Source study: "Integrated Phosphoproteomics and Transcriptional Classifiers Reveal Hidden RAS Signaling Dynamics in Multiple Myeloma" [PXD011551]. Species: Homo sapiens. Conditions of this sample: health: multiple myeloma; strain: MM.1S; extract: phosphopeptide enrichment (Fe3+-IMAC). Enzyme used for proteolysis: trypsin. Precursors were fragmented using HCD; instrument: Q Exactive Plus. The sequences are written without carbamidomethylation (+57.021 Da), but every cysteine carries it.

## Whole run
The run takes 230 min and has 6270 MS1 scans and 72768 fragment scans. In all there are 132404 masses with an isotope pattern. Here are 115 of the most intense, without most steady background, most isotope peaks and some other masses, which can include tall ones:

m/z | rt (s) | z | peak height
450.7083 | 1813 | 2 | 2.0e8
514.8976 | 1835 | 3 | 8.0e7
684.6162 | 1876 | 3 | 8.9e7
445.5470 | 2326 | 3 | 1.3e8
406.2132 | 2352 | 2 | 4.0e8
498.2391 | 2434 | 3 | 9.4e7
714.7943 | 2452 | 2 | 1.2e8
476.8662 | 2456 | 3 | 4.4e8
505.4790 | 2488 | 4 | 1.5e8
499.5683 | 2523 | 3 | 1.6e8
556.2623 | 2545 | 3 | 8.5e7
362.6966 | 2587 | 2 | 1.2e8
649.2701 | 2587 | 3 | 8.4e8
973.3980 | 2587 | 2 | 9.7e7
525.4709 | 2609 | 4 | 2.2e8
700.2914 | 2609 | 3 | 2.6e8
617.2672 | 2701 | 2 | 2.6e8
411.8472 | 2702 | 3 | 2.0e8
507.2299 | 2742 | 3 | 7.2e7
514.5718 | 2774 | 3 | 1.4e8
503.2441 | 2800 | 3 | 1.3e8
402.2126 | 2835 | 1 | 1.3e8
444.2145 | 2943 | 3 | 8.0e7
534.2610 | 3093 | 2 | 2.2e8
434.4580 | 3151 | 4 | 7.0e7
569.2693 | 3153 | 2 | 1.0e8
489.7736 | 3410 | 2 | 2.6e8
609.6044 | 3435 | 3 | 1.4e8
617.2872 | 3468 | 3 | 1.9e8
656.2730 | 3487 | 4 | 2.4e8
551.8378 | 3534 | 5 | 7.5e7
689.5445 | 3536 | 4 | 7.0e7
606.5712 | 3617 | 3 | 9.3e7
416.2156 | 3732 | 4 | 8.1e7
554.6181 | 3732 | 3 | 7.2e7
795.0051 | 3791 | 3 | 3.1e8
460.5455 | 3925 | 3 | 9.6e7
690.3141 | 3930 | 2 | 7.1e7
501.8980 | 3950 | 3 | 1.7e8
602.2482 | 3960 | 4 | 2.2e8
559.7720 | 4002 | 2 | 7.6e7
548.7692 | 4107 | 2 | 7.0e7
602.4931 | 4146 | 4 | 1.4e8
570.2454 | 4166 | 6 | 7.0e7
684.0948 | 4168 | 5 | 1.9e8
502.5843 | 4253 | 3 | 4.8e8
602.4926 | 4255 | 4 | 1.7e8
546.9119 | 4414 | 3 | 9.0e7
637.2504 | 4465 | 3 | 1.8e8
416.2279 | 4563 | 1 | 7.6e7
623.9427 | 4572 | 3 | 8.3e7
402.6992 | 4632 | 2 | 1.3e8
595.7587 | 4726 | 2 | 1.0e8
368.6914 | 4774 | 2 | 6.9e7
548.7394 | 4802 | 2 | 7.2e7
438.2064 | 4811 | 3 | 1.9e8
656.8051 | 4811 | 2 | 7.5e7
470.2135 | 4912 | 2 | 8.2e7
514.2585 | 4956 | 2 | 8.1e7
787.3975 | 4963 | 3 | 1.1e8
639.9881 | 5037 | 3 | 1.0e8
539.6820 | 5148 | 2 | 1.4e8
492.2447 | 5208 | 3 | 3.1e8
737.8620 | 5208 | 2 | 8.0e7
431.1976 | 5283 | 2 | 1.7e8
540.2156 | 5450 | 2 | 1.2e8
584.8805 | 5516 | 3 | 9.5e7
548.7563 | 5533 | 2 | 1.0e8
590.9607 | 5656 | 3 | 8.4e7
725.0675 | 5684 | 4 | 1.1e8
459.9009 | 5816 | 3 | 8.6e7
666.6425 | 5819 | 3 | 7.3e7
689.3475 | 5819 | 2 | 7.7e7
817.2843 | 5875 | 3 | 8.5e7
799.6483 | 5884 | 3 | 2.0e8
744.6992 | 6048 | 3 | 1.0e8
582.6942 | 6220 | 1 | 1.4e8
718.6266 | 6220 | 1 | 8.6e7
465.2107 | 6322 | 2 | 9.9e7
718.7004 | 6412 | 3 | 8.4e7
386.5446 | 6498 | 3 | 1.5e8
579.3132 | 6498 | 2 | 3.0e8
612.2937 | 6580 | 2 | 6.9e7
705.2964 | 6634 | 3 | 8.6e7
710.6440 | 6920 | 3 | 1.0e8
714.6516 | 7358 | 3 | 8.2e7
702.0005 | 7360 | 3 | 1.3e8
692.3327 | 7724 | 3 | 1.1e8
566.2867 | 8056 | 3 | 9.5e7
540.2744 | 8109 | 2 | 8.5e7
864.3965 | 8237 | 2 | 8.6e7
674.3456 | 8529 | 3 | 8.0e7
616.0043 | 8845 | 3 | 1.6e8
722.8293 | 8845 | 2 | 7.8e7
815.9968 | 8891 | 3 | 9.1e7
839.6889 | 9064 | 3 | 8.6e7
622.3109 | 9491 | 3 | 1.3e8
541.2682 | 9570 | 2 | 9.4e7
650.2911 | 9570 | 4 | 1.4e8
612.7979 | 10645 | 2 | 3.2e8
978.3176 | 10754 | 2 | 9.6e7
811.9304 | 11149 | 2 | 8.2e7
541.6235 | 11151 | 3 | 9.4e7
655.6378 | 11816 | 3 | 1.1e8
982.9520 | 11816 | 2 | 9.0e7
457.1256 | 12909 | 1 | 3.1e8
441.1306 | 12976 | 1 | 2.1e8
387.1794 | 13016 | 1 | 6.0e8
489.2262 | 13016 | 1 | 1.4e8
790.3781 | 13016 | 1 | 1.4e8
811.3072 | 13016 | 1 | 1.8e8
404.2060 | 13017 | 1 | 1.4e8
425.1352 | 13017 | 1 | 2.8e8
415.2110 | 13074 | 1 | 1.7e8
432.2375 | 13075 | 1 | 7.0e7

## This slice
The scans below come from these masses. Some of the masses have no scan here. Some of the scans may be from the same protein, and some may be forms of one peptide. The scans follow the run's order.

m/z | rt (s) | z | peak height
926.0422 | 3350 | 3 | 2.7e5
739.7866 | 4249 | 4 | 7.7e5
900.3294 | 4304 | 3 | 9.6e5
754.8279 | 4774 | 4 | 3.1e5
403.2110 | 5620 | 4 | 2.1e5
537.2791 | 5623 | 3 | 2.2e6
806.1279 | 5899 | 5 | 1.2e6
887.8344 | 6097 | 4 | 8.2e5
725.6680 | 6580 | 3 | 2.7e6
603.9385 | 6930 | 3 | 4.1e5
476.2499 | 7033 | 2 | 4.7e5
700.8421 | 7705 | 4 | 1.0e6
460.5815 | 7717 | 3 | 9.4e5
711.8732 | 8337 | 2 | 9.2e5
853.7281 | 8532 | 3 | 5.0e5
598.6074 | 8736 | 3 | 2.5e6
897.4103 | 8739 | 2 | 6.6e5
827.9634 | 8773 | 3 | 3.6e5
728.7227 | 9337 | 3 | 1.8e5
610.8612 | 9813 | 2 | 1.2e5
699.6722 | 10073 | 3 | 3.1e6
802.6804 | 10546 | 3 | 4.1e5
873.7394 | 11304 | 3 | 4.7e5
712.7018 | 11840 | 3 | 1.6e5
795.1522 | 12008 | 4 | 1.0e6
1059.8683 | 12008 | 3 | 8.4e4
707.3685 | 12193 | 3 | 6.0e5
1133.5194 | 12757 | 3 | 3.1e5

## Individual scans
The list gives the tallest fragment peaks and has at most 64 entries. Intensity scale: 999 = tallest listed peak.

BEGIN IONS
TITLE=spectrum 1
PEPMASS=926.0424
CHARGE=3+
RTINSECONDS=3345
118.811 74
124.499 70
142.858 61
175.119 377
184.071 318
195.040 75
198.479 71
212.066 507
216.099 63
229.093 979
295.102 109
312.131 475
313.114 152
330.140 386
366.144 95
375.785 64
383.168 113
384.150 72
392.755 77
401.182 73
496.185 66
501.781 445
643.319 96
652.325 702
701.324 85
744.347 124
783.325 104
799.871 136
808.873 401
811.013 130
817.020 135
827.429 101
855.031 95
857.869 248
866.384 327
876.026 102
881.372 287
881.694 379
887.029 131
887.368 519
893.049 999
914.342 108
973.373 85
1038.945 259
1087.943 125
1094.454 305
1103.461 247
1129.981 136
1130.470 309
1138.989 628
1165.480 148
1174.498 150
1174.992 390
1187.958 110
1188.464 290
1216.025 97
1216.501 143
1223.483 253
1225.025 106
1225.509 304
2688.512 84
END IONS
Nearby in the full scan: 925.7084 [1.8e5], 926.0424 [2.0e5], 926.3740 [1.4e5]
Best match: NNTAAETEDDES[Phospho]DGEDRGGGTSGVRR via the M+1 peak
Match confidence: 90%
Protein: a variant or close relative of Nipped-B-like protein (NIPBL, Q6KC79)
Fragment matches:
  175.119 y1
  212.066 b2-NH3
  216.099 NT internal
  229.093 b2
  312.131 b3-H2O
  313.114 b3-NH3
  330.140 b3
  383.168 b4-H2O
  384.150 b4-NH3
  401.182 b4
  501.781 y10 2+
  643.319 y13-H2O 2+
  652.325 y13 2+
  701.324 y14-NH3 2+
  744.347 y15-H3PO4 2+
  808.873 y16-H3PO4 2+
  857.869 y16 2+
  866.384 y17-H3PO4 2+
  893.049 precursor-H3PO4 3+
  973.373 b19-H3PO4 2+
  1038.945 y20-H3PO4 2+
  1087.943 y20 2+
  1103.461 y21-H3PO4 2+
  1138.989 y22-H3PO4 2+
  1174.498 y23-H3PO4 2+
  1174.992 y23-H3PO4 2+ isotope
  1187.958 y22 2+
  1188.464 y22 2+ isotope
  1223.483 y23 2+
  1225.025 y24-H3PO4 2+

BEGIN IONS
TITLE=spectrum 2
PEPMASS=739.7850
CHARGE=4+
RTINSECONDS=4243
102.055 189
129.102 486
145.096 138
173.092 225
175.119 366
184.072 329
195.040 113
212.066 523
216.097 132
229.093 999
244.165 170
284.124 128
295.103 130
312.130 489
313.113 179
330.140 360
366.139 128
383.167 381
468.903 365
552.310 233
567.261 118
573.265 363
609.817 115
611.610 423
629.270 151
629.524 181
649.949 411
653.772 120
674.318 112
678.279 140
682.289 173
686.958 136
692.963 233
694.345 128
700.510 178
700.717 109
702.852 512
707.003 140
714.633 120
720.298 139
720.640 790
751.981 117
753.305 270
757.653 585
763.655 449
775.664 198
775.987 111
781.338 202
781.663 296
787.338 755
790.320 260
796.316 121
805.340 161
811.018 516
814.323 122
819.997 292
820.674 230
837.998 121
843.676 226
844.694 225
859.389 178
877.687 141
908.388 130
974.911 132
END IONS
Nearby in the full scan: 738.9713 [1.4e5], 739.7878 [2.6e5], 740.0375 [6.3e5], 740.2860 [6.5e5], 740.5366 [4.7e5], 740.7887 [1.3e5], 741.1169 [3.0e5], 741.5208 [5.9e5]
Best match: NNTAAET[Phospho]EDDES[Phospho]DGEDRGGGTSGSLRR
Match confidence: 85%
Protein: Nipped-B-like protein (NIPBL, Q6KC79)
Fragment matches:
  102.055 imm(E)
  175.119 y1
  212.066 b2-NH3
  216.097 GGT internal
  229.093 b2
  312.130 b3-H2O
  313.113 b3-NH3
  330.140 b3
  383.167 b4-H2O
  468.903 y14 3+
  552.310 y11 2+
  609.817 y12 2+
  694.345 y14-NH3 2+
  702.852 y14 2+
  859.389 y17-H3PO4 2+
  908.388 y17 2+

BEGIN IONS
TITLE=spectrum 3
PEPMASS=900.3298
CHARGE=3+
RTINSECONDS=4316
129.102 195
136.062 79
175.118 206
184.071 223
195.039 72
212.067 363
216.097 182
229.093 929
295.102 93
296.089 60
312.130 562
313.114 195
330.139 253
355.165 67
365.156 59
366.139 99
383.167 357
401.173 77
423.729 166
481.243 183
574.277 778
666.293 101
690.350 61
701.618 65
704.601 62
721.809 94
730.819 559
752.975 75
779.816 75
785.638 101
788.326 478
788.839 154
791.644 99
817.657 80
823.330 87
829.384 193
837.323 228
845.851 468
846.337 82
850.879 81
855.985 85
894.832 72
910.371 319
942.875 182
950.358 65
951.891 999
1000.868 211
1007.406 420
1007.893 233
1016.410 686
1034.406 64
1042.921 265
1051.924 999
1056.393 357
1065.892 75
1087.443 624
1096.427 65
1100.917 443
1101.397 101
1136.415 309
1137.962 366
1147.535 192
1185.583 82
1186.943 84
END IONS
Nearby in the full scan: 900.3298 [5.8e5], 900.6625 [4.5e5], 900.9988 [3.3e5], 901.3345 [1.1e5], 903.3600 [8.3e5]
Best match: NNTAAET[Phospho]EDDES[Phospho]DGEDRGGGTSGVR
Match confidence: 99%
Protein: a variant or close relative of Nipped-B-like protein (NIPBL, Q6KC79)
Fragment matches:
  175.118 y1
  212.067 b2-NH3
  216.097 NT internal
  229.093 b2
  312.130 b3-H2O
  313.114 b3-NH3
  330.139 b3
  383.167 b4-H2O
  401.173 b4
  423.729 y9 2+
  481.243 y10 2+
  574.277 y12 2+
  666.293 y14-H3PO4 2+
  690.350 y8
  730.819 y15-H3PO4 2+
  779.816 y15 2+
  788.326 y16-H3PO4 2+
  837.323 y16 2+
  845.851 y17-H3PO4 2+
  894.832 y17 2+
  910.371 y18-H3PO4 2+
  950.358 y18-H2O 2+
  1000.868 y19-H3PO4 2+
  1100.917 y21-H3PO4 2+
  1136.415 y22-H3PO4 2+
  1147.535 y12
  1186.943 y23-H3PO4 2+

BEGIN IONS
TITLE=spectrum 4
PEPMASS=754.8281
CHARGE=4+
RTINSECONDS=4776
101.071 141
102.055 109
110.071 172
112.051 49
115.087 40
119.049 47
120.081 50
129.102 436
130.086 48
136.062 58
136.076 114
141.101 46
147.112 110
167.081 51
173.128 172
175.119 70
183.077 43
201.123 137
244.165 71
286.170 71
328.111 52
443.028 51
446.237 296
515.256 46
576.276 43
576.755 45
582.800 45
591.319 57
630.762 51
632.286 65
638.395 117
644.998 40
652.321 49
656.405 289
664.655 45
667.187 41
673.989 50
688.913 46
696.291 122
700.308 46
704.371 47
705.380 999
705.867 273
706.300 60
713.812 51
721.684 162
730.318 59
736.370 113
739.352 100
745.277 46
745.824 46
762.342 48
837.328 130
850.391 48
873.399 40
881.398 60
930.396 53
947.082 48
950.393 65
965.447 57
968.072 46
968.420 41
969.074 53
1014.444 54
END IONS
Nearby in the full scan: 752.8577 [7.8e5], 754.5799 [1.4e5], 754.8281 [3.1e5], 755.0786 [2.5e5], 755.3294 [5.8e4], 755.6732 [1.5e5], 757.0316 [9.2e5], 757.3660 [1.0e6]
Best match: LSQNSM[Oxidation]HSSPASSNYQQTTISHS[Phospho]PSSR via the M+1 peak
Match confidence: 75%
Next best: LSQN[Deamidated]SM[Oxidation]HSSPASSNYQQTTISHS[Phospho]PSSR, probability 10%
The 1 Da shift has two readings: isotope or deamidation.
Protein: Nipped-B-like protein (NIPBL, Q6KC79)
Fragment matches, taking the likeliest candidate:
  101.071 imm(Q)
  110.071 imm(H)
  136.076 imm(Y)
  173.128 a2
  175.119 y1
  201.123 b2
  446.237 y4
  515.256 y5-H3PO4
  576.755 y10 2+
  652.321 y6-H3PO4
  739.352 y7-H3PO4
  837.328 y7
  930.396 y16 2+
  965.447 y18-H3PO4 2+
  968.072 y26 3+
  1014.444 y18 2+

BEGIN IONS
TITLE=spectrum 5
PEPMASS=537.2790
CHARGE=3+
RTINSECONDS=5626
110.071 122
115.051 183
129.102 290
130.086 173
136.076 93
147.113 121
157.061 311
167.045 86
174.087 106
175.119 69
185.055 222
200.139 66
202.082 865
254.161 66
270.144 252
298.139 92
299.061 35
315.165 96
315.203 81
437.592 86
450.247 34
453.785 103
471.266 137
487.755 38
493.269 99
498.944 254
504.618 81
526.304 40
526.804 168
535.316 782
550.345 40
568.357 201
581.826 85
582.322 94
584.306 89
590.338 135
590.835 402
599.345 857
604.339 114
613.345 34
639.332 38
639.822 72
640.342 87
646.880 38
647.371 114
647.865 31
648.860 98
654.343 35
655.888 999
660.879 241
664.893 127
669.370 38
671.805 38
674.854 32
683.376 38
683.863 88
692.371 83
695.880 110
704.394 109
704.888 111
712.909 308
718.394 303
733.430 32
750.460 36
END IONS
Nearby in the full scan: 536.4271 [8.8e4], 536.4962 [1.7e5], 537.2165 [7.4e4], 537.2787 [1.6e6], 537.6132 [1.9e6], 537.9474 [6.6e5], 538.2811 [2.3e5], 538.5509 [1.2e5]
Best match: SNIQYRS[Phospho]LPRPAK
Match confidence: 99%
Protein: Neuron navigator 1 (NAV1, Q8NEY1)
Fragment matches:
  129.102 y1-H2O
  130.086 y1-NH3
  136.076 imm(Y)
  147.113 y1
  174.087 a2
  185.055 b2-NH3
  200.139 y2-H2O
  202.082 b2
  254.161 PR internal
  298.139 b3-NH3
  315.165 b3
  315.203 y3
  453.785 y8-H3PO4 2+
  504.618 precursor-H3PO4 3+
  535.316 y9-H3PO4 2+
  568.357 y5
  584.306 y9 2+
  599.345 y10-H3PO4 2+
  639.332 y10-H2O 2+
  639.822 y10-NH3 2+
  655.888 y11-H3PO4 2+
  683.376 b12-H3PO4 2+
  712.909 y12-H3PO4 2+
  750.460 y7-H3PO4

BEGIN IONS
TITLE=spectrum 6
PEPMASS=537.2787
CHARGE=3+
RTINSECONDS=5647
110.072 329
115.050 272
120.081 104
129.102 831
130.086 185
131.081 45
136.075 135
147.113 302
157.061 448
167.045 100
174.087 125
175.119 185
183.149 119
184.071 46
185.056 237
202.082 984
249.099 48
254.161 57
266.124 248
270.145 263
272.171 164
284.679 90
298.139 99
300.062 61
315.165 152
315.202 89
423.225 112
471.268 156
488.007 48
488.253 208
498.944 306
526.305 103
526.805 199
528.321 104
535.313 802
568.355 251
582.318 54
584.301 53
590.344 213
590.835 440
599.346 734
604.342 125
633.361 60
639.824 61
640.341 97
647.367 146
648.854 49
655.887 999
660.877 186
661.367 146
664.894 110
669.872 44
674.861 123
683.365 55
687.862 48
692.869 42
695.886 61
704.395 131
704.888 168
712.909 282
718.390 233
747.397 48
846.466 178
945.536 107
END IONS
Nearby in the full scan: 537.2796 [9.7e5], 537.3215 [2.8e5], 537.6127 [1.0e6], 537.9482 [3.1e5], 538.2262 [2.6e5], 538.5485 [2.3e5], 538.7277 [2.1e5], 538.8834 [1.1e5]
Same precursor as scan 5 and at about the same time. The peaks in common include that scan's b2, b3, y1, y3, y5 and y9 2+.
Best match: SNIQYRS[Phospho]LPRPAK
Match confidence: 99%
Protein: Neuron navigator 1 (NAV1, Q8NEY1)
Fragment matches:
  129.102 y1-H2O
  130.086 y1-NH3
  136.075 imm(Y)
  147.113 y1
  174.087 a2
  184.071 b2-H2O
  185.056 b2-NH3
  202.082 b2
  254.161 PR internal
  284.679 y5 2+
  298.139 b3-NH3
  315.165 b3
  315.202 y3
  535.313 y9-H3PO4 2+
  568.355 y5
  584.301 y9 2+
  599.346 y10-H3PO4 2+
  639.824 y10-NH3 2+
  655.887 y11-H3PO4 2+
  683.365 b12-H3PO4 2+
  712.909 y12-H3PO4 2+

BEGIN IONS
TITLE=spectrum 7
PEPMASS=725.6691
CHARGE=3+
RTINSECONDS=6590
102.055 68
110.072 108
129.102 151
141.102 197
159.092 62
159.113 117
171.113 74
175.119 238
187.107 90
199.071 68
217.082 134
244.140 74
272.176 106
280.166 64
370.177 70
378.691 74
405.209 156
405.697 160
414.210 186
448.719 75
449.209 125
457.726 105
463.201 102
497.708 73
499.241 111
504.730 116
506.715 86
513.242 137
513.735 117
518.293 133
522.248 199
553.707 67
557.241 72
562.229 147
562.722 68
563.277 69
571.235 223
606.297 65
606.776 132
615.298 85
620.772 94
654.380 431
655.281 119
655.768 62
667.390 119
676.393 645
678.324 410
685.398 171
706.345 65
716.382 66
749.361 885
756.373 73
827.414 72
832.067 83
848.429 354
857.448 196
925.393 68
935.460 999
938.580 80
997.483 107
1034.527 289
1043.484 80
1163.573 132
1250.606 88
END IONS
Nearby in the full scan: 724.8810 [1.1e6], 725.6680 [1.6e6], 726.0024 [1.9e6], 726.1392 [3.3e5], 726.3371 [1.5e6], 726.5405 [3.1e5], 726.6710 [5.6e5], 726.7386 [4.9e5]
Best match: SRKGS[Phospho]SGNASEVSVACLTER
Match confidence: 50%
Next best: SRKGSS[Phospho]GNASEVSVACLTER, probability 45%
The fragments leave the site open.
Protein: Cytospin-A (SPECC1L, Q69YQ0)
Fragment matches, taking the likeliest candidate:
  102.055 imm(E)
  159.113 VS-CO internal
  171.113 VA internal
  175.119 y1
  187.107 VS internal
  199.071 SE-H2O internal
  217.082 SE internal
  244.140 b2
  378.691 b8-H3PO4 2+
  405.209 y3
  414.210 b9-H3PO4 2+
  457.726 b10-H3PO4 2+
  463.201 b9 2+
  497.708 b10-H2O 2+
  506.715 b10 2+
  518.293 y4
  522.248 b11-H3PO4 2+
  562.229 b11-H2O 2+
  562.722 b11-NH3 2+
  571.235 b11 2+
  615.298 b13-H3PO4 2+
  620.772 b12 2+
  655.281 b13-H2O 2+
  655.768 b13-NH3 2+
  678.324 y5
  749.361 y6
  756.373 b8-H3PO4
  827.414 b9-H3PO4
  848.429 y7
  925.393 b9
  935.460 y8
  1034.527 y9
  1043.484 b11-H3PO4
  1163.573 y10
  1250.606 y11

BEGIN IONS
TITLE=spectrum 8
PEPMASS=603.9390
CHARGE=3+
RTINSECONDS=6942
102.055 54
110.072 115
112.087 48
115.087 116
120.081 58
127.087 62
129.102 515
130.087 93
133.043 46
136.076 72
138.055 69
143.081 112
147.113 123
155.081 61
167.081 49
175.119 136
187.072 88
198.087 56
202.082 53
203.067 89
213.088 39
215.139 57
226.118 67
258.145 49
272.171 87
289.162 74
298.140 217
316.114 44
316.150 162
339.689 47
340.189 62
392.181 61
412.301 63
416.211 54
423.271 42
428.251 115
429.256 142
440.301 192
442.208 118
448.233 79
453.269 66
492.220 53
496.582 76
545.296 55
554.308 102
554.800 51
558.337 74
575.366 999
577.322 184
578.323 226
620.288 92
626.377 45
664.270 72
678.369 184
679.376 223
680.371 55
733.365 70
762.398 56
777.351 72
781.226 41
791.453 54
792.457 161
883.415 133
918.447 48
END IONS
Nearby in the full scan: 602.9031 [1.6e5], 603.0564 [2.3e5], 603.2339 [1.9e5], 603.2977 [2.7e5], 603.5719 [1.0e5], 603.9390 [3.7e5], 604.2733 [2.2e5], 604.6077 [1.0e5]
Best match: AAM[Oxidation]YDIISS[Phospho]PSKDSTK
Match confidence: 85%
Protein: Nipped-B-like protein (NIPBL, Q6KC79)
Fragment matches:
  115.087 a2
  129.102 y1-H2O
  130.087 y1-NH3
  136.076 imm(Y)
  143.081 b2
  147.113 y1
  226.118 b3-CH4SO
  416.211 y8-H3PO4 2+
  578.323 y5
  762.398 y7
  918.447 y9-H3PO4

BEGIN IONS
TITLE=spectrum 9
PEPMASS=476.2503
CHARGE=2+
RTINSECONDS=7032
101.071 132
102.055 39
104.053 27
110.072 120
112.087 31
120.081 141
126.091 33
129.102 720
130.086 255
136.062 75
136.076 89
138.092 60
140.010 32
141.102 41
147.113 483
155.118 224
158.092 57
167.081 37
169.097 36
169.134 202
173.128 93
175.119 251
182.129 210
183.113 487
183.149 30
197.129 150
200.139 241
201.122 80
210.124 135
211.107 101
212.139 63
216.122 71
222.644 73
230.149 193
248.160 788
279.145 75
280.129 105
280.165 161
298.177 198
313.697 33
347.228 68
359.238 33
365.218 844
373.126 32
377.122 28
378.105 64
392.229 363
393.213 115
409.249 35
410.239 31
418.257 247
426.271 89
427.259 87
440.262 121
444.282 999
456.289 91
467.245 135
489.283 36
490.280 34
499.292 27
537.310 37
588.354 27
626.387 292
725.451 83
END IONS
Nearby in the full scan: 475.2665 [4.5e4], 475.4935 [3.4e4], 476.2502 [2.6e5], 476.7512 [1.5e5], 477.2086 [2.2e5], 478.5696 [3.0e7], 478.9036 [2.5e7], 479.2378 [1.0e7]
Best match: QVS[Phospho]LPVTK
Match confidence: 99%
Protein: Disabled homolog 2 (DAB2, P98082)
Fragment matches:
  101.071 a1
  129.102 y1-H2O
  130.086 y1-NH3
  147.113 y1
  169.134 PV-CO internal
  173.128 VT-CO internal
  183.113 VT-H2O internal
  197.129 PV internal
  200.139 a2
  201.122 VT internal
  210.124 b2-H2O
  211.107 b2-NH3
  222.644 y4 2+
  230.149 y2-H2O
  248.160 y2
  280.165 PVT-H2O internal
  298.177 PVT internal
  313.697 y6-H3PO4 2+
  347.228 y3
  377.122 b3-H2O
  378.105 b3-NH3
  410.239 b4-H3PO4
  426.271 y4-H2O
  427.259 precursor-H3PO4 2+
  444.282 y4
  467.245 precursor-H2O 2+
  626.387 y6-H3PO4
  725.451 y7-H3PO4

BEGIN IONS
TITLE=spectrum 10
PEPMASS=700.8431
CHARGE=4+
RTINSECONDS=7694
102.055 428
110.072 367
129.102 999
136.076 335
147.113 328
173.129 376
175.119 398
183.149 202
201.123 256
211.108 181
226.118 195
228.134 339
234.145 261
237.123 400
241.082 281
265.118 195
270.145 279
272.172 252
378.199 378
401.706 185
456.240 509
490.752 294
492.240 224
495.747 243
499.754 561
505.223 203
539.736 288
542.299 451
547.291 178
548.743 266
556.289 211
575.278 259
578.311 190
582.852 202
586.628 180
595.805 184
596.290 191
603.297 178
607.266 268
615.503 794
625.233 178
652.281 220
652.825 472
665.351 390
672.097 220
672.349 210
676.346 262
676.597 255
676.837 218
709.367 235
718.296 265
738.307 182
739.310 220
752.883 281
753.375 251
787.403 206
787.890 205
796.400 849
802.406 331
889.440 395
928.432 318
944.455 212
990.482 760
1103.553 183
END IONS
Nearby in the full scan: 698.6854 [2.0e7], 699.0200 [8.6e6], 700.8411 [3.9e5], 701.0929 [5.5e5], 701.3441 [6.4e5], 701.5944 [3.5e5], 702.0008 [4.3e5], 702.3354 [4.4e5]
Best match: IKRQNS[Phospho]SDSISSLNSITSHSSIGSSK
Match confidence: 50%
Next best: IKRQNSS[Phospho]DSISSLNSITSHSSIGSSK, probability 45%
The fragments leave the site open.
Protein: Neuron navigator 1 (NAV1, Q8NEY1)
Fragment matches, taking the likeliest candidate:
  110.072 imm(H)
  129.102 y1-H2O
  147.113 y1
  173.129 SI-CO internal
  201.123 SI internal
  228.134 LN internal
  234.145 y2
  378.199 y4
  401.706 y8 2+
  456.240 b8-H3PO4 2+
  495.747 y10 2+
  499.754 b9-H3PO4 2+
  505.223 b8 2+
  539.736 b9-H2O 2+
  548.743 b9 2+
  578.311 y6
  595.805 y12 2+
  652.825 y13 2+
  665.351 y7
  676.346 precursor-H3PO4 4+
  676.597 precursor-H3PO4 4+ isotope
  709.367 y14 2+
  752.883 y15 2+
  787.890 y16-NH3 2+
  796.400 y16 2+
  802.406 y8
  889.440 y9
  990.482 y10

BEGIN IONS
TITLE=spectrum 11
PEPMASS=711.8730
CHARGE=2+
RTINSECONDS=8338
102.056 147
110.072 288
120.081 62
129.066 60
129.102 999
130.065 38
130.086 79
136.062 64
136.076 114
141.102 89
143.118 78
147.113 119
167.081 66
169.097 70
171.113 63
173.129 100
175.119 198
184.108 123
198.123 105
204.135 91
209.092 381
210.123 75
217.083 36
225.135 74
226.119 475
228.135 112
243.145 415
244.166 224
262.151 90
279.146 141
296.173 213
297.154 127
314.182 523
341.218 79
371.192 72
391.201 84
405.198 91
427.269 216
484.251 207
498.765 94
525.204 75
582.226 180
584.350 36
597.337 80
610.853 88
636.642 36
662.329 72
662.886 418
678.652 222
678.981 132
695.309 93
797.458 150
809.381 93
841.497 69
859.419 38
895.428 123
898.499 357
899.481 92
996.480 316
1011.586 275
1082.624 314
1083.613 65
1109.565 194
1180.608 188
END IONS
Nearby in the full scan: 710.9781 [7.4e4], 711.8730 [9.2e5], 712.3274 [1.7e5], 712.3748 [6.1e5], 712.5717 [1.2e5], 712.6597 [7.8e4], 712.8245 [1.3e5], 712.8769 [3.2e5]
Best match: NKAITSLLGGGS[Phospho]PK
Match confidence: 99%
Protein: Nipped-B-like protein (NIPBL, Q6KC79)
Fragment matches:
  129.102 y1-H2O
  130.086 y1-NH3
  143.118 LG-CO internal
  147.113 y1
  171.113 LG internal
  225.135 b2-H2O
  226.119 b2-NH3
  228.135 LGG internal
  243.145 b2
  244.166 y2
  296.173 b3-H2O
  297.154 b3-NH3
  314.182 b3
  341.218 LLGG internal
  427.269 b4
  484.251 y6-H3PO4
  525.204 y5
  582.226 y6
  597.337 b6-H2O
  662.886 precursor-H3PO4 2+
  695.309 y7
  797.458 y9-H3PO4
  895.428 y9
  898.499 y10-H3PO4
  996.480 y10
  1011.586 y11-H3PO4
  1082.624 y12-H3PO4
  1109.565 y11
  1180.608 y12

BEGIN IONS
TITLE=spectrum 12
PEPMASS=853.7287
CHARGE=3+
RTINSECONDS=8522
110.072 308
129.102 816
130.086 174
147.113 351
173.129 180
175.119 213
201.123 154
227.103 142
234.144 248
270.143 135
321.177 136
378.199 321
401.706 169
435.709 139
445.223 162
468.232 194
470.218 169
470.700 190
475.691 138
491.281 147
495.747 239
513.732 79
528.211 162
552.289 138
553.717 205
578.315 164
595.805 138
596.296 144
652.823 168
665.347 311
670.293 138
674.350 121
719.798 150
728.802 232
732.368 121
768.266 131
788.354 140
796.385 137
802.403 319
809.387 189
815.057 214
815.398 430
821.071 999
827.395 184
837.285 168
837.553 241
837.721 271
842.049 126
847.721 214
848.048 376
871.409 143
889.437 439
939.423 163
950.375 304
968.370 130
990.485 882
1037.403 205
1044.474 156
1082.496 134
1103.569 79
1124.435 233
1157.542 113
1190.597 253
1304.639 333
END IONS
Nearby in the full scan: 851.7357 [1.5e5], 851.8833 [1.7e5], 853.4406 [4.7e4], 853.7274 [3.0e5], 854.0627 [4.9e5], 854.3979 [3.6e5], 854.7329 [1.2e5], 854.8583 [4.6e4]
Best match: RQNS[Phospho]SDSISSLNSITSHSSIGSSK
Match confidence: 80%
Next best: RQNSS[Phospho]DSISSLNSITSHSSIGSSK, probability 20%
The fragments leave the site open.
Protein: Neuron navigator 1 (NAV1, Q8NEY1)
Fragment matches, taking the likeliest candidate:
  110.072 imm(H)
  129.102 y1-H2O
  130.086 y1-NH3
  147.113 y1
  173.129 SI-CO internal
  201.123 SI internal
  234.144 y2
  321.177 y3
  378.199 y4
  401.706 y8 2+
  435.709 b8-H3PO4 2+
  445.223 y9 2+
  468.232 b4-H3PO4
  475.691 b8-H2O 2+
  491.281 y5
  495.747 y10 2+
  528.211 b9 2+
  552.289 y11 2+
  578.315 y6
  595.805 y12 2+
  652.823 y13 2+
  665.347 y7
  670.293 b6-H3PO4
  719.798 b13-H2O 2+
  728.802 b13 2+
  768.266 b6
  802.403 y8
  821.071 precursor-H3PO4 3+
  837.285 b7-H2O
  847.721 precursor-H2O 3+
  848.048 precursor-NH3 3+
  889.437 y9
  950.375 b8-H2O
  990.485 y10
  1037.403 b9-H2O
  1044.474 b10-H3PO4
  1082.496 b20-H2O 2+
  1103.569 y11
  1124.435 b10-H2O
  1190.597 y12
  1304.639 y13

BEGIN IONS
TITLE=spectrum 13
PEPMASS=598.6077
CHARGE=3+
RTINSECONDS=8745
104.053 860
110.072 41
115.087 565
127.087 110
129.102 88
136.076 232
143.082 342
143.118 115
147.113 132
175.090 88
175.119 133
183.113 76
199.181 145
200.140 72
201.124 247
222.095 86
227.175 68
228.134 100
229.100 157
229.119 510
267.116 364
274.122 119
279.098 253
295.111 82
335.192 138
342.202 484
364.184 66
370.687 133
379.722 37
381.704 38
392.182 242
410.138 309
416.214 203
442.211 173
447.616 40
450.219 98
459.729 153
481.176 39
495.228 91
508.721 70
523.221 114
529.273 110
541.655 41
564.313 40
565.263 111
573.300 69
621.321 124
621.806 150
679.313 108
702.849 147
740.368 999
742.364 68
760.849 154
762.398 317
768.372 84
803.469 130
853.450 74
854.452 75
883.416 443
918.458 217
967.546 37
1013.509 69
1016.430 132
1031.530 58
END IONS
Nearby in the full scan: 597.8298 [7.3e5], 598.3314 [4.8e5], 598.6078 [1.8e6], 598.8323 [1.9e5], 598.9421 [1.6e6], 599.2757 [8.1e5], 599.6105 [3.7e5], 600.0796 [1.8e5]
Against scan 8, this peptide measures about 15.99 Da lighter. The peaks in common include scan 8's b2, y1 and y7.
Best match: AAMYDIISS[Phospho]PSKDSTK
Match confidence: 95%
Protein: Nipped-B-like protein (NIPBL, Q6KC79)
Fragment matches:
  104.053 imm(M)
  115.087 a2
  129.102 y1-H2O
  136.076 imm(Y)
  143.082 b2
  147.113 y1
  274.122 b3
  335.192 y3
  342.202 DII internal
  381.704 y7 2+
  392.182 YDI internal
  410.138 MYD internal
  416.214 y8-H3PO4 2+
  450.219 y4
  459.729 y9-H3PO4 2+
  481.176 AMYD internal
  508.721 y9 2+
  523.221 MYDI internal
  565.263 y10 2+
  621.806 y11 2+
  679.313 y12 2+
  760.849 y13 2+
  762.398 y7
  918.458 y9-H3PO4
  1016.430 y9
  1031.530 y10-H3PO4

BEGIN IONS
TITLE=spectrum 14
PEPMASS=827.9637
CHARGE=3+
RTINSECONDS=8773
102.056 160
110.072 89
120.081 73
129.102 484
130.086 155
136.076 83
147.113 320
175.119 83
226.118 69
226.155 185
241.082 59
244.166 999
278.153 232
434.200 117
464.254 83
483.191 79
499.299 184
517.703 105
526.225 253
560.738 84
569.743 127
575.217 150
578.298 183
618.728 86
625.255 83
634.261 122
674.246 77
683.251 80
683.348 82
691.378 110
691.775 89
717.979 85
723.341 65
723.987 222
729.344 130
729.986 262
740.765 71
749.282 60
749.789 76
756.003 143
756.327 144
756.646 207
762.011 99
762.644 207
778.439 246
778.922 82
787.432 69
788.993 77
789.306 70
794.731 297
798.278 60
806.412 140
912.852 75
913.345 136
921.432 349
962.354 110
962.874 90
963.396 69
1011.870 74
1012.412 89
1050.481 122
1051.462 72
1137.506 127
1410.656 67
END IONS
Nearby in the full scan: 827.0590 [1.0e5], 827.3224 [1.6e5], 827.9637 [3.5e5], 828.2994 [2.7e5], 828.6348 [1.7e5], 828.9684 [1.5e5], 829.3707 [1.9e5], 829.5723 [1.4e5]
Best match: KRVDS[Phospho]DS[Phospho]DS[Phospho]DSEDDINSVMK
Match confidence: 85%
Next best: KRVDS[Phospho]DS[Phospho]DSDS[Phospho]EDDINSVMK, probability 10%
The fragments leave the site open.
Protein: Nipped-B-like protein (NIPBL, Q6KC79)
Fragment matches, taking the likeliest candidate:
  102.056 imm(E)
  129.102 y1-H2O
  130.086 y1-NH3
  147.113 y1
  278.153 y2
  464.254 y4
  483.191 b8-H3PO4 2+
  499.299 b4
  560.738 y10-NH3 2+
  578.298 y5
  683.348 b6-H3PO4
  691.378 y6
  806.412 y7
  921.432 y8
  1050.481 y9
  1137.506 y10

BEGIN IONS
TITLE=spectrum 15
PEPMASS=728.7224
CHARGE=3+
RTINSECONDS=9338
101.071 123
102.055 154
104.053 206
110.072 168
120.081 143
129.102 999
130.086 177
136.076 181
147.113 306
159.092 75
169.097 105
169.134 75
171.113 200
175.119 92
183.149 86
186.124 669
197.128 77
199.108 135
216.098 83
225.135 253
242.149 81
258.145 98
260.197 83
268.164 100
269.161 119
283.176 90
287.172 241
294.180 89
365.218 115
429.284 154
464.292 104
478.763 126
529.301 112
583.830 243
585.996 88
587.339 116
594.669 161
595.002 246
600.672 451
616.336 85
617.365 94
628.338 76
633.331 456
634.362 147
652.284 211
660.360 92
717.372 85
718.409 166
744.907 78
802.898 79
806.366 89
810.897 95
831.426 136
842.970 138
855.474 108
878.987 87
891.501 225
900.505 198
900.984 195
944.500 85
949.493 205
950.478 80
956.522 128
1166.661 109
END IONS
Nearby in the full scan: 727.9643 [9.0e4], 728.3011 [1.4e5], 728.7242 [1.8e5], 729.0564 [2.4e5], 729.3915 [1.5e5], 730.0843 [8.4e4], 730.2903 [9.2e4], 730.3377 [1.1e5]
Best match: GKTPPVAVTS[Phospho]PITHTAQSALK
Match confidence: 85%
Next best: GKTPPVAVT[Phospho]SPITHTAQSALK, probability 10%
The fragments leave the site open.
Protein: Neuron navigator 1 (NAV1, Q8NEY1)
Fragment matches, taking the likeliest candidate:
  101.071 imm(Q)
  110.072 imm(H)
  129.102 y1-H2O
  130.086 y1-NH3
  147.113 y1
  169.097 b2-NH3
  186.124 b2
  260.197 y2
  268.164 PVA internal
  269.161 b3-H2O
  287.172 b3
  294.180 PPV internal
  365.218 PPVA internal
  478.763 y9 2+
  529.301 y5-NH3
  583.830 y11 2+
  617.365 y6
  633.331 y18 3+
  634.362 b7-NH3
  718.409 y7
  802.898 y15 2+
  855.474 y8
  900.505 y18-H3PO4 2+
  949.493 y18 2+
  956.522 y9
  1166.661 y11

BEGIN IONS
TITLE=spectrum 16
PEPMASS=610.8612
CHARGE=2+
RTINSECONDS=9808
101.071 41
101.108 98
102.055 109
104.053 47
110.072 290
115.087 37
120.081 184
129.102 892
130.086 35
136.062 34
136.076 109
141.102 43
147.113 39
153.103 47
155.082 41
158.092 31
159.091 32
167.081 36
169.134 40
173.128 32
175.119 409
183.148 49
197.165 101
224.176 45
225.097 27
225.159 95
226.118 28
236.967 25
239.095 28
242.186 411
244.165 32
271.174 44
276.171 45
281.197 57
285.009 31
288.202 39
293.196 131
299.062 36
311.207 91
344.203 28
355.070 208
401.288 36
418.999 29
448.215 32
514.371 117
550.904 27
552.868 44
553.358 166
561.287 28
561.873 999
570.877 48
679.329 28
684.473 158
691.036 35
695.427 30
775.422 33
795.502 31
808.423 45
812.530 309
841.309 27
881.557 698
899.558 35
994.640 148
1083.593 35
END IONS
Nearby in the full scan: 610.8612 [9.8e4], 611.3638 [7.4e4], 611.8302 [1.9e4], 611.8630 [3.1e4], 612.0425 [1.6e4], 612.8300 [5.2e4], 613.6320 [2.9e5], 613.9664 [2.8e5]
Best match: KLS[Phospho]QGILIIR
Match confidence: 99%
Protein: Probable splicing factor YJU2B (YJU2B, P13994)
Fragment matches:
  101.071 imm(Q)
  101.108 a1
  158.092 y1-NH3
  175.119 y1
  224.176 b2-H2O
  225.159 b2-NH3
  242.186 b2
  271.174 y2-NH3
  288.202 y2
  311.207 b3-H3PO4
  401.288 y3
  514.371 y4
  561.873 precursor-H3PO4 2+
  684.473 y6
  795.502 y7-NH3
  812.530 y7
  881.557 y8-H3PO4
  994.640 y9-H3PO4

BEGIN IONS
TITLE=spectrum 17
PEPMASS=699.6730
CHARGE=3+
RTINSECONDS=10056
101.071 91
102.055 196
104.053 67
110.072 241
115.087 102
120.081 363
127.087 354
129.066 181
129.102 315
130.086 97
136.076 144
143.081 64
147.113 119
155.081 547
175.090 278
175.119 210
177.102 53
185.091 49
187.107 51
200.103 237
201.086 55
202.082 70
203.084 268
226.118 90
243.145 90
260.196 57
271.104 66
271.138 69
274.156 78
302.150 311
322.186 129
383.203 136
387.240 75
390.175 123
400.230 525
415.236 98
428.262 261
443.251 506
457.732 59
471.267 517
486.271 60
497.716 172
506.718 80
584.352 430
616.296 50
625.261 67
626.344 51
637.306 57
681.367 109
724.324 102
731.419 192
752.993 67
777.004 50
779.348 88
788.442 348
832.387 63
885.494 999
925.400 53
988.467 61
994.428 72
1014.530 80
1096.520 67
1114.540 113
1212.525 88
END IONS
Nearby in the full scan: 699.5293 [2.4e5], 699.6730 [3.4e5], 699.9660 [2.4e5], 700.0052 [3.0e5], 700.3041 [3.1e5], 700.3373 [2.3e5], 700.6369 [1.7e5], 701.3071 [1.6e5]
Best match: KTS[Phospho]LDVSNSAEPGFLAPGAR
Match confidence: 55%
Next best: KT[Phospho]SLDVSNSAEPGFLAPGAR, probability 40%
The fragments leave the site open.
Protein: Neuron navigator 1 (NAV1, Q8NEY1)
Fragment matches, taking the likeliest candidate:
  101.071 GA-CO internal
  102.055 imm(E)
  120.081 imm(F)
  127.087 PG-CO internal
  129.066 GA internal
  155.081 PG internal
  175.119 y1
  187.107 VS internal
  201.086 AE internal
  202.082 SN internal
  226.118 APG internal
  302.150 PGF internal
  383.203 y4-NH3
  400.230 y4
  415.236 PGFL internal
  443.251 y9 2+
  457.732 b9-H3PO4 2+
  471.267 y5
  486.271 PGFLA internal
  497.716 b9-H2O 2+
  506.718 b9 2+
  584.352 y6
  625.261 b5
  626.344 b6-H3PO4
  724.324 b6
  731.419 y7
  788.442 y8
  885.494 y9
  925.400 b8
  994.428 b9-H2O
  1014.530 y10
  1114.540 b11-H3PO4
  1212.525 b11

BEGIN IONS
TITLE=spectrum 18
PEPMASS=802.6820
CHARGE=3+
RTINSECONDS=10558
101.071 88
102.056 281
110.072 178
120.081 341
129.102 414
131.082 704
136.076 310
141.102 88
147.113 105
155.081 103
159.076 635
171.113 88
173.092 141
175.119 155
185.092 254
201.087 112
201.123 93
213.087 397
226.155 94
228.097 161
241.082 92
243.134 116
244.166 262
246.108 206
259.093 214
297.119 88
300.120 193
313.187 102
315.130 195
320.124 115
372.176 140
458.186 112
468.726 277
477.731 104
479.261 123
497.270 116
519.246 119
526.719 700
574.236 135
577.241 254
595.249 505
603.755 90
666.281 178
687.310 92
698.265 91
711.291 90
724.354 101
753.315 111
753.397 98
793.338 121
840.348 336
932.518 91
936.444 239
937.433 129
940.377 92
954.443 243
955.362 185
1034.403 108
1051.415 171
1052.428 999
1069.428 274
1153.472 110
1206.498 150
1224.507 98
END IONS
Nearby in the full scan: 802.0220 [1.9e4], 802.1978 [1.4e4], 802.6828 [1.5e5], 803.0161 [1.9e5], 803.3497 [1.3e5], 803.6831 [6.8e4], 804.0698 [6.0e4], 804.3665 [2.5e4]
Best match: SASSYSDIEEIATPDSSAPSS[Phospho]PK
Match confidence: 95%
Protein: Neuron navigator 1 (NAV1, Q8NEY1)
Fragment matches:
  102.056 imm(E)
  129.102 y1-H2O
  131.082 a2
  136.076 imm(Y)
  147.113 y1
  155.081 AT-H2O internal
  159.076 b2
  173.092 AT internal
  185.092 PS internal
  213.087 PD internal
  226.155 y2-H2O
  228.097 b3-H2O
  241.082 EE-H2O internal
  243.134 IE internal
  244.166 y2
  246.108 b3
  259.093 EE internal
  300.120 PDS internal
  313.187 y3-H3PO4
  315.130 b4-H2O
  372.176 IEE internal
  458.186 PDSSA internal
  477.731 y10-H3PO4 2+
  497.270 y5-H3PO4
  526.719 y10 2+
  577.241 y11 2+
  595.249 y5
  603.755 y12-H2O 2+
  666.281 y6
  698.265 b7
  753.315 y7
  793.338 b8-H2O
  840.348 y8
  940.377 b9
  954.443 y10-H3PO4
  1034.403 y10-H2O
  1051.415 b10-H2O
  1052.428 y10
  1069.428 b10
  1153.472 y11
  1206.498 y12-H2O
  1224.507 y12

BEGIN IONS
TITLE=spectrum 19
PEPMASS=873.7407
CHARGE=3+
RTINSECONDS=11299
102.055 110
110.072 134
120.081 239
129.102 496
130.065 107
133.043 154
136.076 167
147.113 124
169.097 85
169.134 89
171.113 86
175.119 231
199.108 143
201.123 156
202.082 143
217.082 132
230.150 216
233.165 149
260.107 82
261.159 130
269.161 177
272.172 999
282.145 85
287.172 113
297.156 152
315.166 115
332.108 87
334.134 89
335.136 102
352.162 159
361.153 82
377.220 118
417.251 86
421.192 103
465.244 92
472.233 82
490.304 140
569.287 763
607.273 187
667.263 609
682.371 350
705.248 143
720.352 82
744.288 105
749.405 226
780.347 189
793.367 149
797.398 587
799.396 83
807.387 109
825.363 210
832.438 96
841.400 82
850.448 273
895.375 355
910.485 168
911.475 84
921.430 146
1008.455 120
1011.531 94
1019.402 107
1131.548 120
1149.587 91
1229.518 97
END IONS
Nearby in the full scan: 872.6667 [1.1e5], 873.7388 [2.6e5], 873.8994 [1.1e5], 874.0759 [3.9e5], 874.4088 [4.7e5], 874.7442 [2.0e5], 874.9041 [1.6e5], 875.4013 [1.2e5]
Best match: TKFICVTPTTCSNTIDLPMS[Phospho]PR
Match confidence: 99%
Protein: Signal transducer and activator of transcription 3 (STAT3, P40763)
Fragment matches:
  120.081 imm(F)
  133.043 imm(C(cam))
  171.113 TP-CO internal
  175.119 y1
  199.108 TP internal
  201.123 VT internal
  202.082 SN internal
  230.150 b2
  233.165 FI-CO internal
  260.107 CV internal
  261.159 FI internal
  272.172 y2
  334.134 y5 2+
  361.153 CVT internal
  377.220 b3
  421.192 FIC internal
  472.233 y4-H3PO4
  490.304 b4
  569.287 y5-H3PO4
  667.263 y5
  682.371 y6-H3PO4
  749.405 b6
  780.347 y6
  797.398 y7-H3PO4
  832.438 b7-H2O
  850.448 b7
  895.375 y7
  910.485 y8-H3PO4
  1008.455 y8
  1011.531 y9-H3PO4
  1149.587 b10

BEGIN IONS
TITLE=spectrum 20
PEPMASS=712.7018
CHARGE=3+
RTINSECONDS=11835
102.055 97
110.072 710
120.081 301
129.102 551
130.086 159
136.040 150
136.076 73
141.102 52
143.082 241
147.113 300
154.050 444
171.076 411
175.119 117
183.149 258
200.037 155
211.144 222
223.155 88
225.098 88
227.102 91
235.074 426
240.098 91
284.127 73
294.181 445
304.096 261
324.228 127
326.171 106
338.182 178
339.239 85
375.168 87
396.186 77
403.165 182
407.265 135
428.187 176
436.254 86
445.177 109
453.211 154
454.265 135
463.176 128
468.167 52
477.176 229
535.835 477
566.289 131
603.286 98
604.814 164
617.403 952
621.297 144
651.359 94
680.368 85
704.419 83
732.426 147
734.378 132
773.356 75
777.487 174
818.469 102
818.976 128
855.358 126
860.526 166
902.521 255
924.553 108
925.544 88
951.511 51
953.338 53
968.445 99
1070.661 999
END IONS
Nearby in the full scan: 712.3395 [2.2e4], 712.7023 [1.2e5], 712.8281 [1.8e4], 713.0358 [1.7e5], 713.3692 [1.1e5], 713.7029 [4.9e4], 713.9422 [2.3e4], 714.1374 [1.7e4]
Best match: SM[Oxidation]S[Phospho]VDLSHIPLKDPLLFK
Match confidence: 90%
Next best: SM[Oxidation]SVDLS[Phospho]HIPLKDPLLFK, probability 5%
The fragments leave the site open.
Protein: Bridge-like lipid transfer protein family member 3B (BLTP3B, A0JNW5)
Fragment matches, taking the likeliest candidate:
  110.072 imm(H)
  120.081 imm(F)
  129.102 y1-H2O
  130.086 y1-NH3
  147.113 y1
  171.076 b2-CH4SO
  183.149 IP-CO internal
  211.144 IP internal
  225.098 SH internal
  235.074 b2
  294.181 y2
  304.096 b3-H3PO4
  324.228 IPL internal
  326.171 DPL internal
  338.182 LSH internal
  339.239 PLK internal
  403.165 b4-H3PO4
  407.265 y3
  428.187 b8-H3PO4 2+
  453.211 DLSH internal
  454.265 PLKD internal
  468.167 b8-H2O 2+
  477.176 b8 2+
  535.835 y9 2+
  617.403 y5
  704.419 y12 2+
  732.426 y6
  818.469 y14 2+
  818.976 y14 2+ isotope
  855.358 b8-H3PO4
  860.526 y7
  902.521 y16-H3PO4 2+
  951.511 y16 2+
  953.338 b8
  968.445 b9-H3PO4
  1070.661 y9

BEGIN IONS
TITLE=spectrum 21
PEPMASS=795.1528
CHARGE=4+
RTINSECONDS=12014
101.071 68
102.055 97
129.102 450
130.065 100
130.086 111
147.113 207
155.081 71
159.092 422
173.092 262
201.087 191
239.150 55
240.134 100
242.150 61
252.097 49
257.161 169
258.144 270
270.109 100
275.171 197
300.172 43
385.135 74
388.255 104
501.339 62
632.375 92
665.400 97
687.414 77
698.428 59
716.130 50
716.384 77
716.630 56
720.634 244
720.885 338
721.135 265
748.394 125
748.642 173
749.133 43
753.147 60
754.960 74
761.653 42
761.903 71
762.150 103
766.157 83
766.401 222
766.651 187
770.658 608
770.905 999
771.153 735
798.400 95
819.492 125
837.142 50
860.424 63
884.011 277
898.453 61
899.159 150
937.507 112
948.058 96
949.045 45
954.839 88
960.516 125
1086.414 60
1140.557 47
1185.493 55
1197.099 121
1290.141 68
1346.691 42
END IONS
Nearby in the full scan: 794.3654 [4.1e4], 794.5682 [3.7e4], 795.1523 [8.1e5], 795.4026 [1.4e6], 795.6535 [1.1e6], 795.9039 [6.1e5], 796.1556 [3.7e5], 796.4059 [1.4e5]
Best match: AES[Phospho]DGEEKEEVKEELGRPATLLWLIQK
Match confidence: 99%
Protein: Small subunit processome component 20 homolog (UTP20, O75691)
Fragment matches:
  101.071 imm(Q)
  102.055 imm(E)
  129.102 y1-H2O
  130.086 y1-NH3
  147.113 y1
  159.092 imm(W)
  173.092 a2
  201.087 b2
  242.150 IQ internal
  257.161 y2-H2O
  258.144 y2-NH3
  270.109 b3-H3PO4
  275.171 y2
  300.172 LW internal
  385.135 b4-H3PO4
  388.255 y3
  501.339 y4
  632.375 y16 3+
  665.400 y17 3+
  687.414 y5
  698.428 y12 2+
  770.658 precursor-H3PO4 4+
  770.905 precursor-H3PO4 4+ isotope
  771.153 precursor-H3PO4 4+ 2nd isotope
  819.492 y14 2+
  837.142 y21 3+
  884.011 y15 2+
  899.159 y23 3+
  937.507 y24 3+
  948.058 y16 2+
  1086.414 b10-H3PO4
  1140.557 b21-H3PO4 2+
  1185.493 b11-H3PO4
  1197.099 b22-H3PO4 2+
  1290.141 b23-H3PO4 2+

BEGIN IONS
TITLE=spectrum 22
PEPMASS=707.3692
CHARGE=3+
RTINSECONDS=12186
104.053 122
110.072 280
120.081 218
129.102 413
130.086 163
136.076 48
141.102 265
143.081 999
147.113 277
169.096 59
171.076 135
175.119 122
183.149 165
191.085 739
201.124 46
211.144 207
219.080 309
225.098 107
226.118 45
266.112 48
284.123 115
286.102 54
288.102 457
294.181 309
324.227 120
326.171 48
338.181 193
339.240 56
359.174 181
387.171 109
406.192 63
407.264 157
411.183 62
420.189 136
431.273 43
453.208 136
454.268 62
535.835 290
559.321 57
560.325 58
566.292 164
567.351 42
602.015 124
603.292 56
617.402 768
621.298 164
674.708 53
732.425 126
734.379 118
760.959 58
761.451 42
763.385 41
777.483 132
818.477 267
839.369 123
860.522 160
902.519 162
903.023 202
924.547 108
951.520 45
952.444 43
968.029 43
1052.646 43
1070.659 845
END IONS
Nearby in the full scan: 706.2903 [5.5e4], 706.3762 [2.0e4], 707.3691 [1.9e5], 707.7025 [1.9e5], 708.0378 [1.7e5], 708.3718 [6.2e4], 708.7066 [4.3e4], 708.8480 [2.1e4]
Against scan 20, the neutral mass is about 16.00 Da lighter. Recurring here: scan 20's y3, y5, y6, y7, y9, y9 2+, y14 2+ and y16 2+. Moved by the same mass: that scan's b2 to 219.080.
Best match: SMS[Phospho]VDLSHIPLKDPLLFK
Match confidence: 98%
Protein: Bridge-like lipid transfer protein family member 3B (BLTP3B, A0JNW5)
Fragment matches:
  104.053 imm(M)
  110.072 imm(H)
  120.081 imm(F)
  129.102 y1-H2O
  130.086 y1-NH3
  147.113 y1
  183.149 IP-CO internal
  191.085 a2
  201.124 LS internal
  211.144 IP internal
  219.080 b2
  225.098 SH internal
  288.102 b3-H3PO4
  294.181 y2
  324.227 IPL internal
  326.171 DPL internal
  338.181 LSH internal
  339.240 PLK internal
  387.171 b4-H3PO4
  407.264 y3
  420.189 b8-H3PO4 2+
  453.208 DLSH internal
  454.268 PLKD internal
  535.835 y9 2+
  617.402 y5
  674.708 precursor-H3PO4 3+
  732.425 y6
  760.959 y13 2+
  818.477 y14 2+
  839.369 b8-H3PO4
  860.522 y7
  902.519 y16-H3PO4 2+
  903.023 y16-H3PO4 2+ isotope
  951.520 y16 2+
  952.444 b9-H3PO4
  1052.646 y9-H2O
  1070.659 y9

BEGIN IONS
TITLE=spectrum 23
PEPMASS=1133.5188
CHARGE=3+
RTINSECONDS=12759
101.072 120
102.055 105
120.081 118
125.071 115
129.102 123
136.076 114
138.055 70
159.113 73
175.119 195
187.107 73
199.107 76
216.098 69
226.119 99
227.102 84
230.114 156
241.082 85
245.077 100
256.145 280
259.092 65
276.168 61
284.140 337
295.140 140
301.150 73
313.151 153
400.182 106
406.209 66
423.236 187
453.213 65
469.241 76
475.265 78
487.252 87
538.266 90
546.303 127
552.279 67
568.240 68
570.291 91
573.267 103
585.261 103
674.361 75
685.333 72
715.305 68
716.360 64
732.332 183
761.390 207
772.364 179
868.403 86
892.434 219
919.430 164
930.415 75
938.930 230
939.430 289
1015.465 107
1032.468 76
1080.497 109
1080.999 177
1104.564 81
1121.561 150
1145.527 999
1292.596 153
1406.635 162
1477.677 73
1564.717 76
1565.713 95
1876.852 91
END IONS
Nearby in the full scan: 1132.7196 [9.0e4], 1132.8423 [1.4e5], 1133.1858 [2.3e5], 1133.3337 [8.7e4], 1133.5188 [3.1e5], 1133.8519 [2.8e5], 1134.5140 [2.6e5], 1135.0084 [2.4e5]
Best match: SVTQATQTS[Phospho]PGVPWPSQSANFPEFSFDFTR via the M+2 peak
Match confidence: 80%
Next best: SVTQATQT[Phospho]SPGVPWPSQSANFPEFSFDFTR via the M+2 peak, probability 10%
The fragments leave the site open.
Protein: Bridge-like lipid transfer protein family member 3B (BLTP3B, A0JNW5)
Fragment matches, taking the likeliest candidate:
  101.072 imm(Q)
  102.055 imm(E)
  120.081 imm(F)
  159.113 a2
  175.119 y1
  187.107 b2
  199.107 PE-CO internal
  216.098 SQ internal
  227.102 PE internal
  230.114 TQ internal
  256.145 PW-CO internal
  276.168 y2
  284.140 PW internal
  295.140 PSQ-H2O internal
  301.150 TQA internal
  313.151 PSQ internal
  400.182 PSQS internal
  406.209 y3-NH3
  423.236 y3
  469.241 b5-H2O
  487.252 b5
  538.266 y4
  570.291 b6-H2O
  573.267 y9 2+
  585.261 PSQSAN internal
  685.333 y5
  716.360 b7
  772.364 y6
  919.430 y7
  930.415 y16-NH3 2+
  938.930 y16 2+
  939.430 y16 2+ isotope
  1080.497 y18 2+
  1080.999 y18 2+ isotope
  1145.527 y9
  1292.596 y10
  1406.635 y11
  1477.677 y12
  1564.717 y13
  1565.713 y13 isotope
  1876.852 y16

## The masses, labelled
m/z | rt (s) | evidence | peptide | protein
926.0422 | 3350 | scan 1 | NNTAAETEDDES[Phospho]DGEDRGGGTSGVRR via the M+1 peak | a variant or close relative of NIPBL
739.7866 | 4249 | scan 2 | NNTAAET[Phospho]EDDES[Phospho]DGEDRGGGTSGSLRR | NIPBL
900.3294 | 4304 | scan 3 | NNTAAET[Phospho]EDDES[Phospho]DGEDRGGGTSGVR | a variant or close relative of NIPBL
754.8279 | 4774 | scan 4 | LSQNSM[Oxidation]HSSPASSNYQQTTISHS[Phospho]PSSR via the M+1 peak (uncertain) | NIPBL
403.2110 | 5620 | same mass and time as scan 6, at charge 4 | SNIQYRS[Phospho]LPRPAK | NAV1
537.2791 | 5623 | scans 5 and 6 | SNIQYRS[Phospho]LPRPAK | NAV1
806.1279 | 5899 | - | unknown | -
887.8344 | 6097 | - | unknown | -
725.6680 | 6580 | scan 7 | SRKGS[Phospho]SGNASEVSVACLTER (site uncertain) | SPECC1L
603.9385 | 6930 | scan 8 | AAM[Oxidation]YDIISS[Phospho]PSKDSTK | NIPBL
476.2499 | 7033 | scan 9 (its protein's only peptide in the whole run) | QVS[Phospho]LPVTK | DAB2 (rests on one peptide)
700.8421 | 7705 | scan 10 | IKRQNS[Phospho]SDSISSLNSITSHSSIGSSK (site uncertain) | NAV1
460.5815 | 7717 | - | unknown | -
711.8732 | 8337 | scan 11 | NKAITSLLGGGS[Phospho]PK | NIPBL
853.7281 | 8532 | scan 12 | RQNS[Phospho]SDSISSLNSITSHSSIGSSK (site uncertain) | NAV1
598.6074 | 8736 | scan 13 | AAMYDIISS[Phospho]PSKDSTK | NIPBL
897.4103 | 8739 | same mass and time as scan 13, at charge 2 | AAMYDIISS[Phospho]PSKDSTK | NIPBL
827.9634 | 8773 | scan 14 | KRVDS[Phospho]DS[Phospho]DS[Phospho]DSEDDINSVMK (site uncertain) | NIPBL
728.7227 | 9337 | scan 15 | GKTPPVAVTS[Phospho]PITHTAQSALK (site uncertain) | NAV1
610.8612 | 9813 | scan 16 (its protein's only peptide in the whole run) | KLS[Phospho]QGILIIR | YJU2B (rests on one peptide)
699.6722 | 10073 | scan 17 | KTS[Phospho]LDVSNSAEPGFLAPGAR (site uncertain) | NAV1
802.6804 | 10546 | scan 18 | SASSYSDIEEIATPDSSAPSS[Phospho]PK | NAV1
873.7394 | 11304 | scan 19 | TKFICVTPTTCSNTIDLPMS[Phospho]PR | STAT3
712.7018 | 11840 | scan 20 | SM[Oxidation]S[Phospho]VDLSHIPLKDPLLFK (site uncertain) | BLTP3B
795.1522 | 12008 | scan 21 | AES[Phospho]DGEEKEEVKEELGRPATLLWLIQK | UTP20
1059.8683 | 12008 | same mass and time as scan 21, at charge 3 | AES[Phospho]DGEEKEEVKEELGRPATLLWLIQK | UTP20
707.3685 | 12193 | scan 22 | SMS[Phospho]VDLSHIPLKDPLLFK | BLTP3B
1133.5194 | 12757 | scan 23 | SVTQATQTS[Phospho]PGVPWPSQSANFPEFSFDFTR via the M+2 peak (site uncertain) | BLTP3B

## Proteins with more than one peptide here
- Scans 1, 2, 3, 4, 8, 11, 13 and 14: 7 peptides of Nipped-B-like protein (NIPBL, Q6KC79) or of its close relatives.
- Scans 5, 6, 10, 12, 15, 17 and 18: 6 peptides of Neuron navigator 1 (NAV1, Q8NEY1). These scans cover residues 532-552, 646-678, 1176-1201 and 1233-1255 of its 1877 residues.
- Scans 20, 22 and 23: 2 peptides of Bridge-like lipid transfer protein family member 3B (BLTP3B, A0JNW5). These scans cover residues 933-950 and 1394-1423 of its 1464 residues.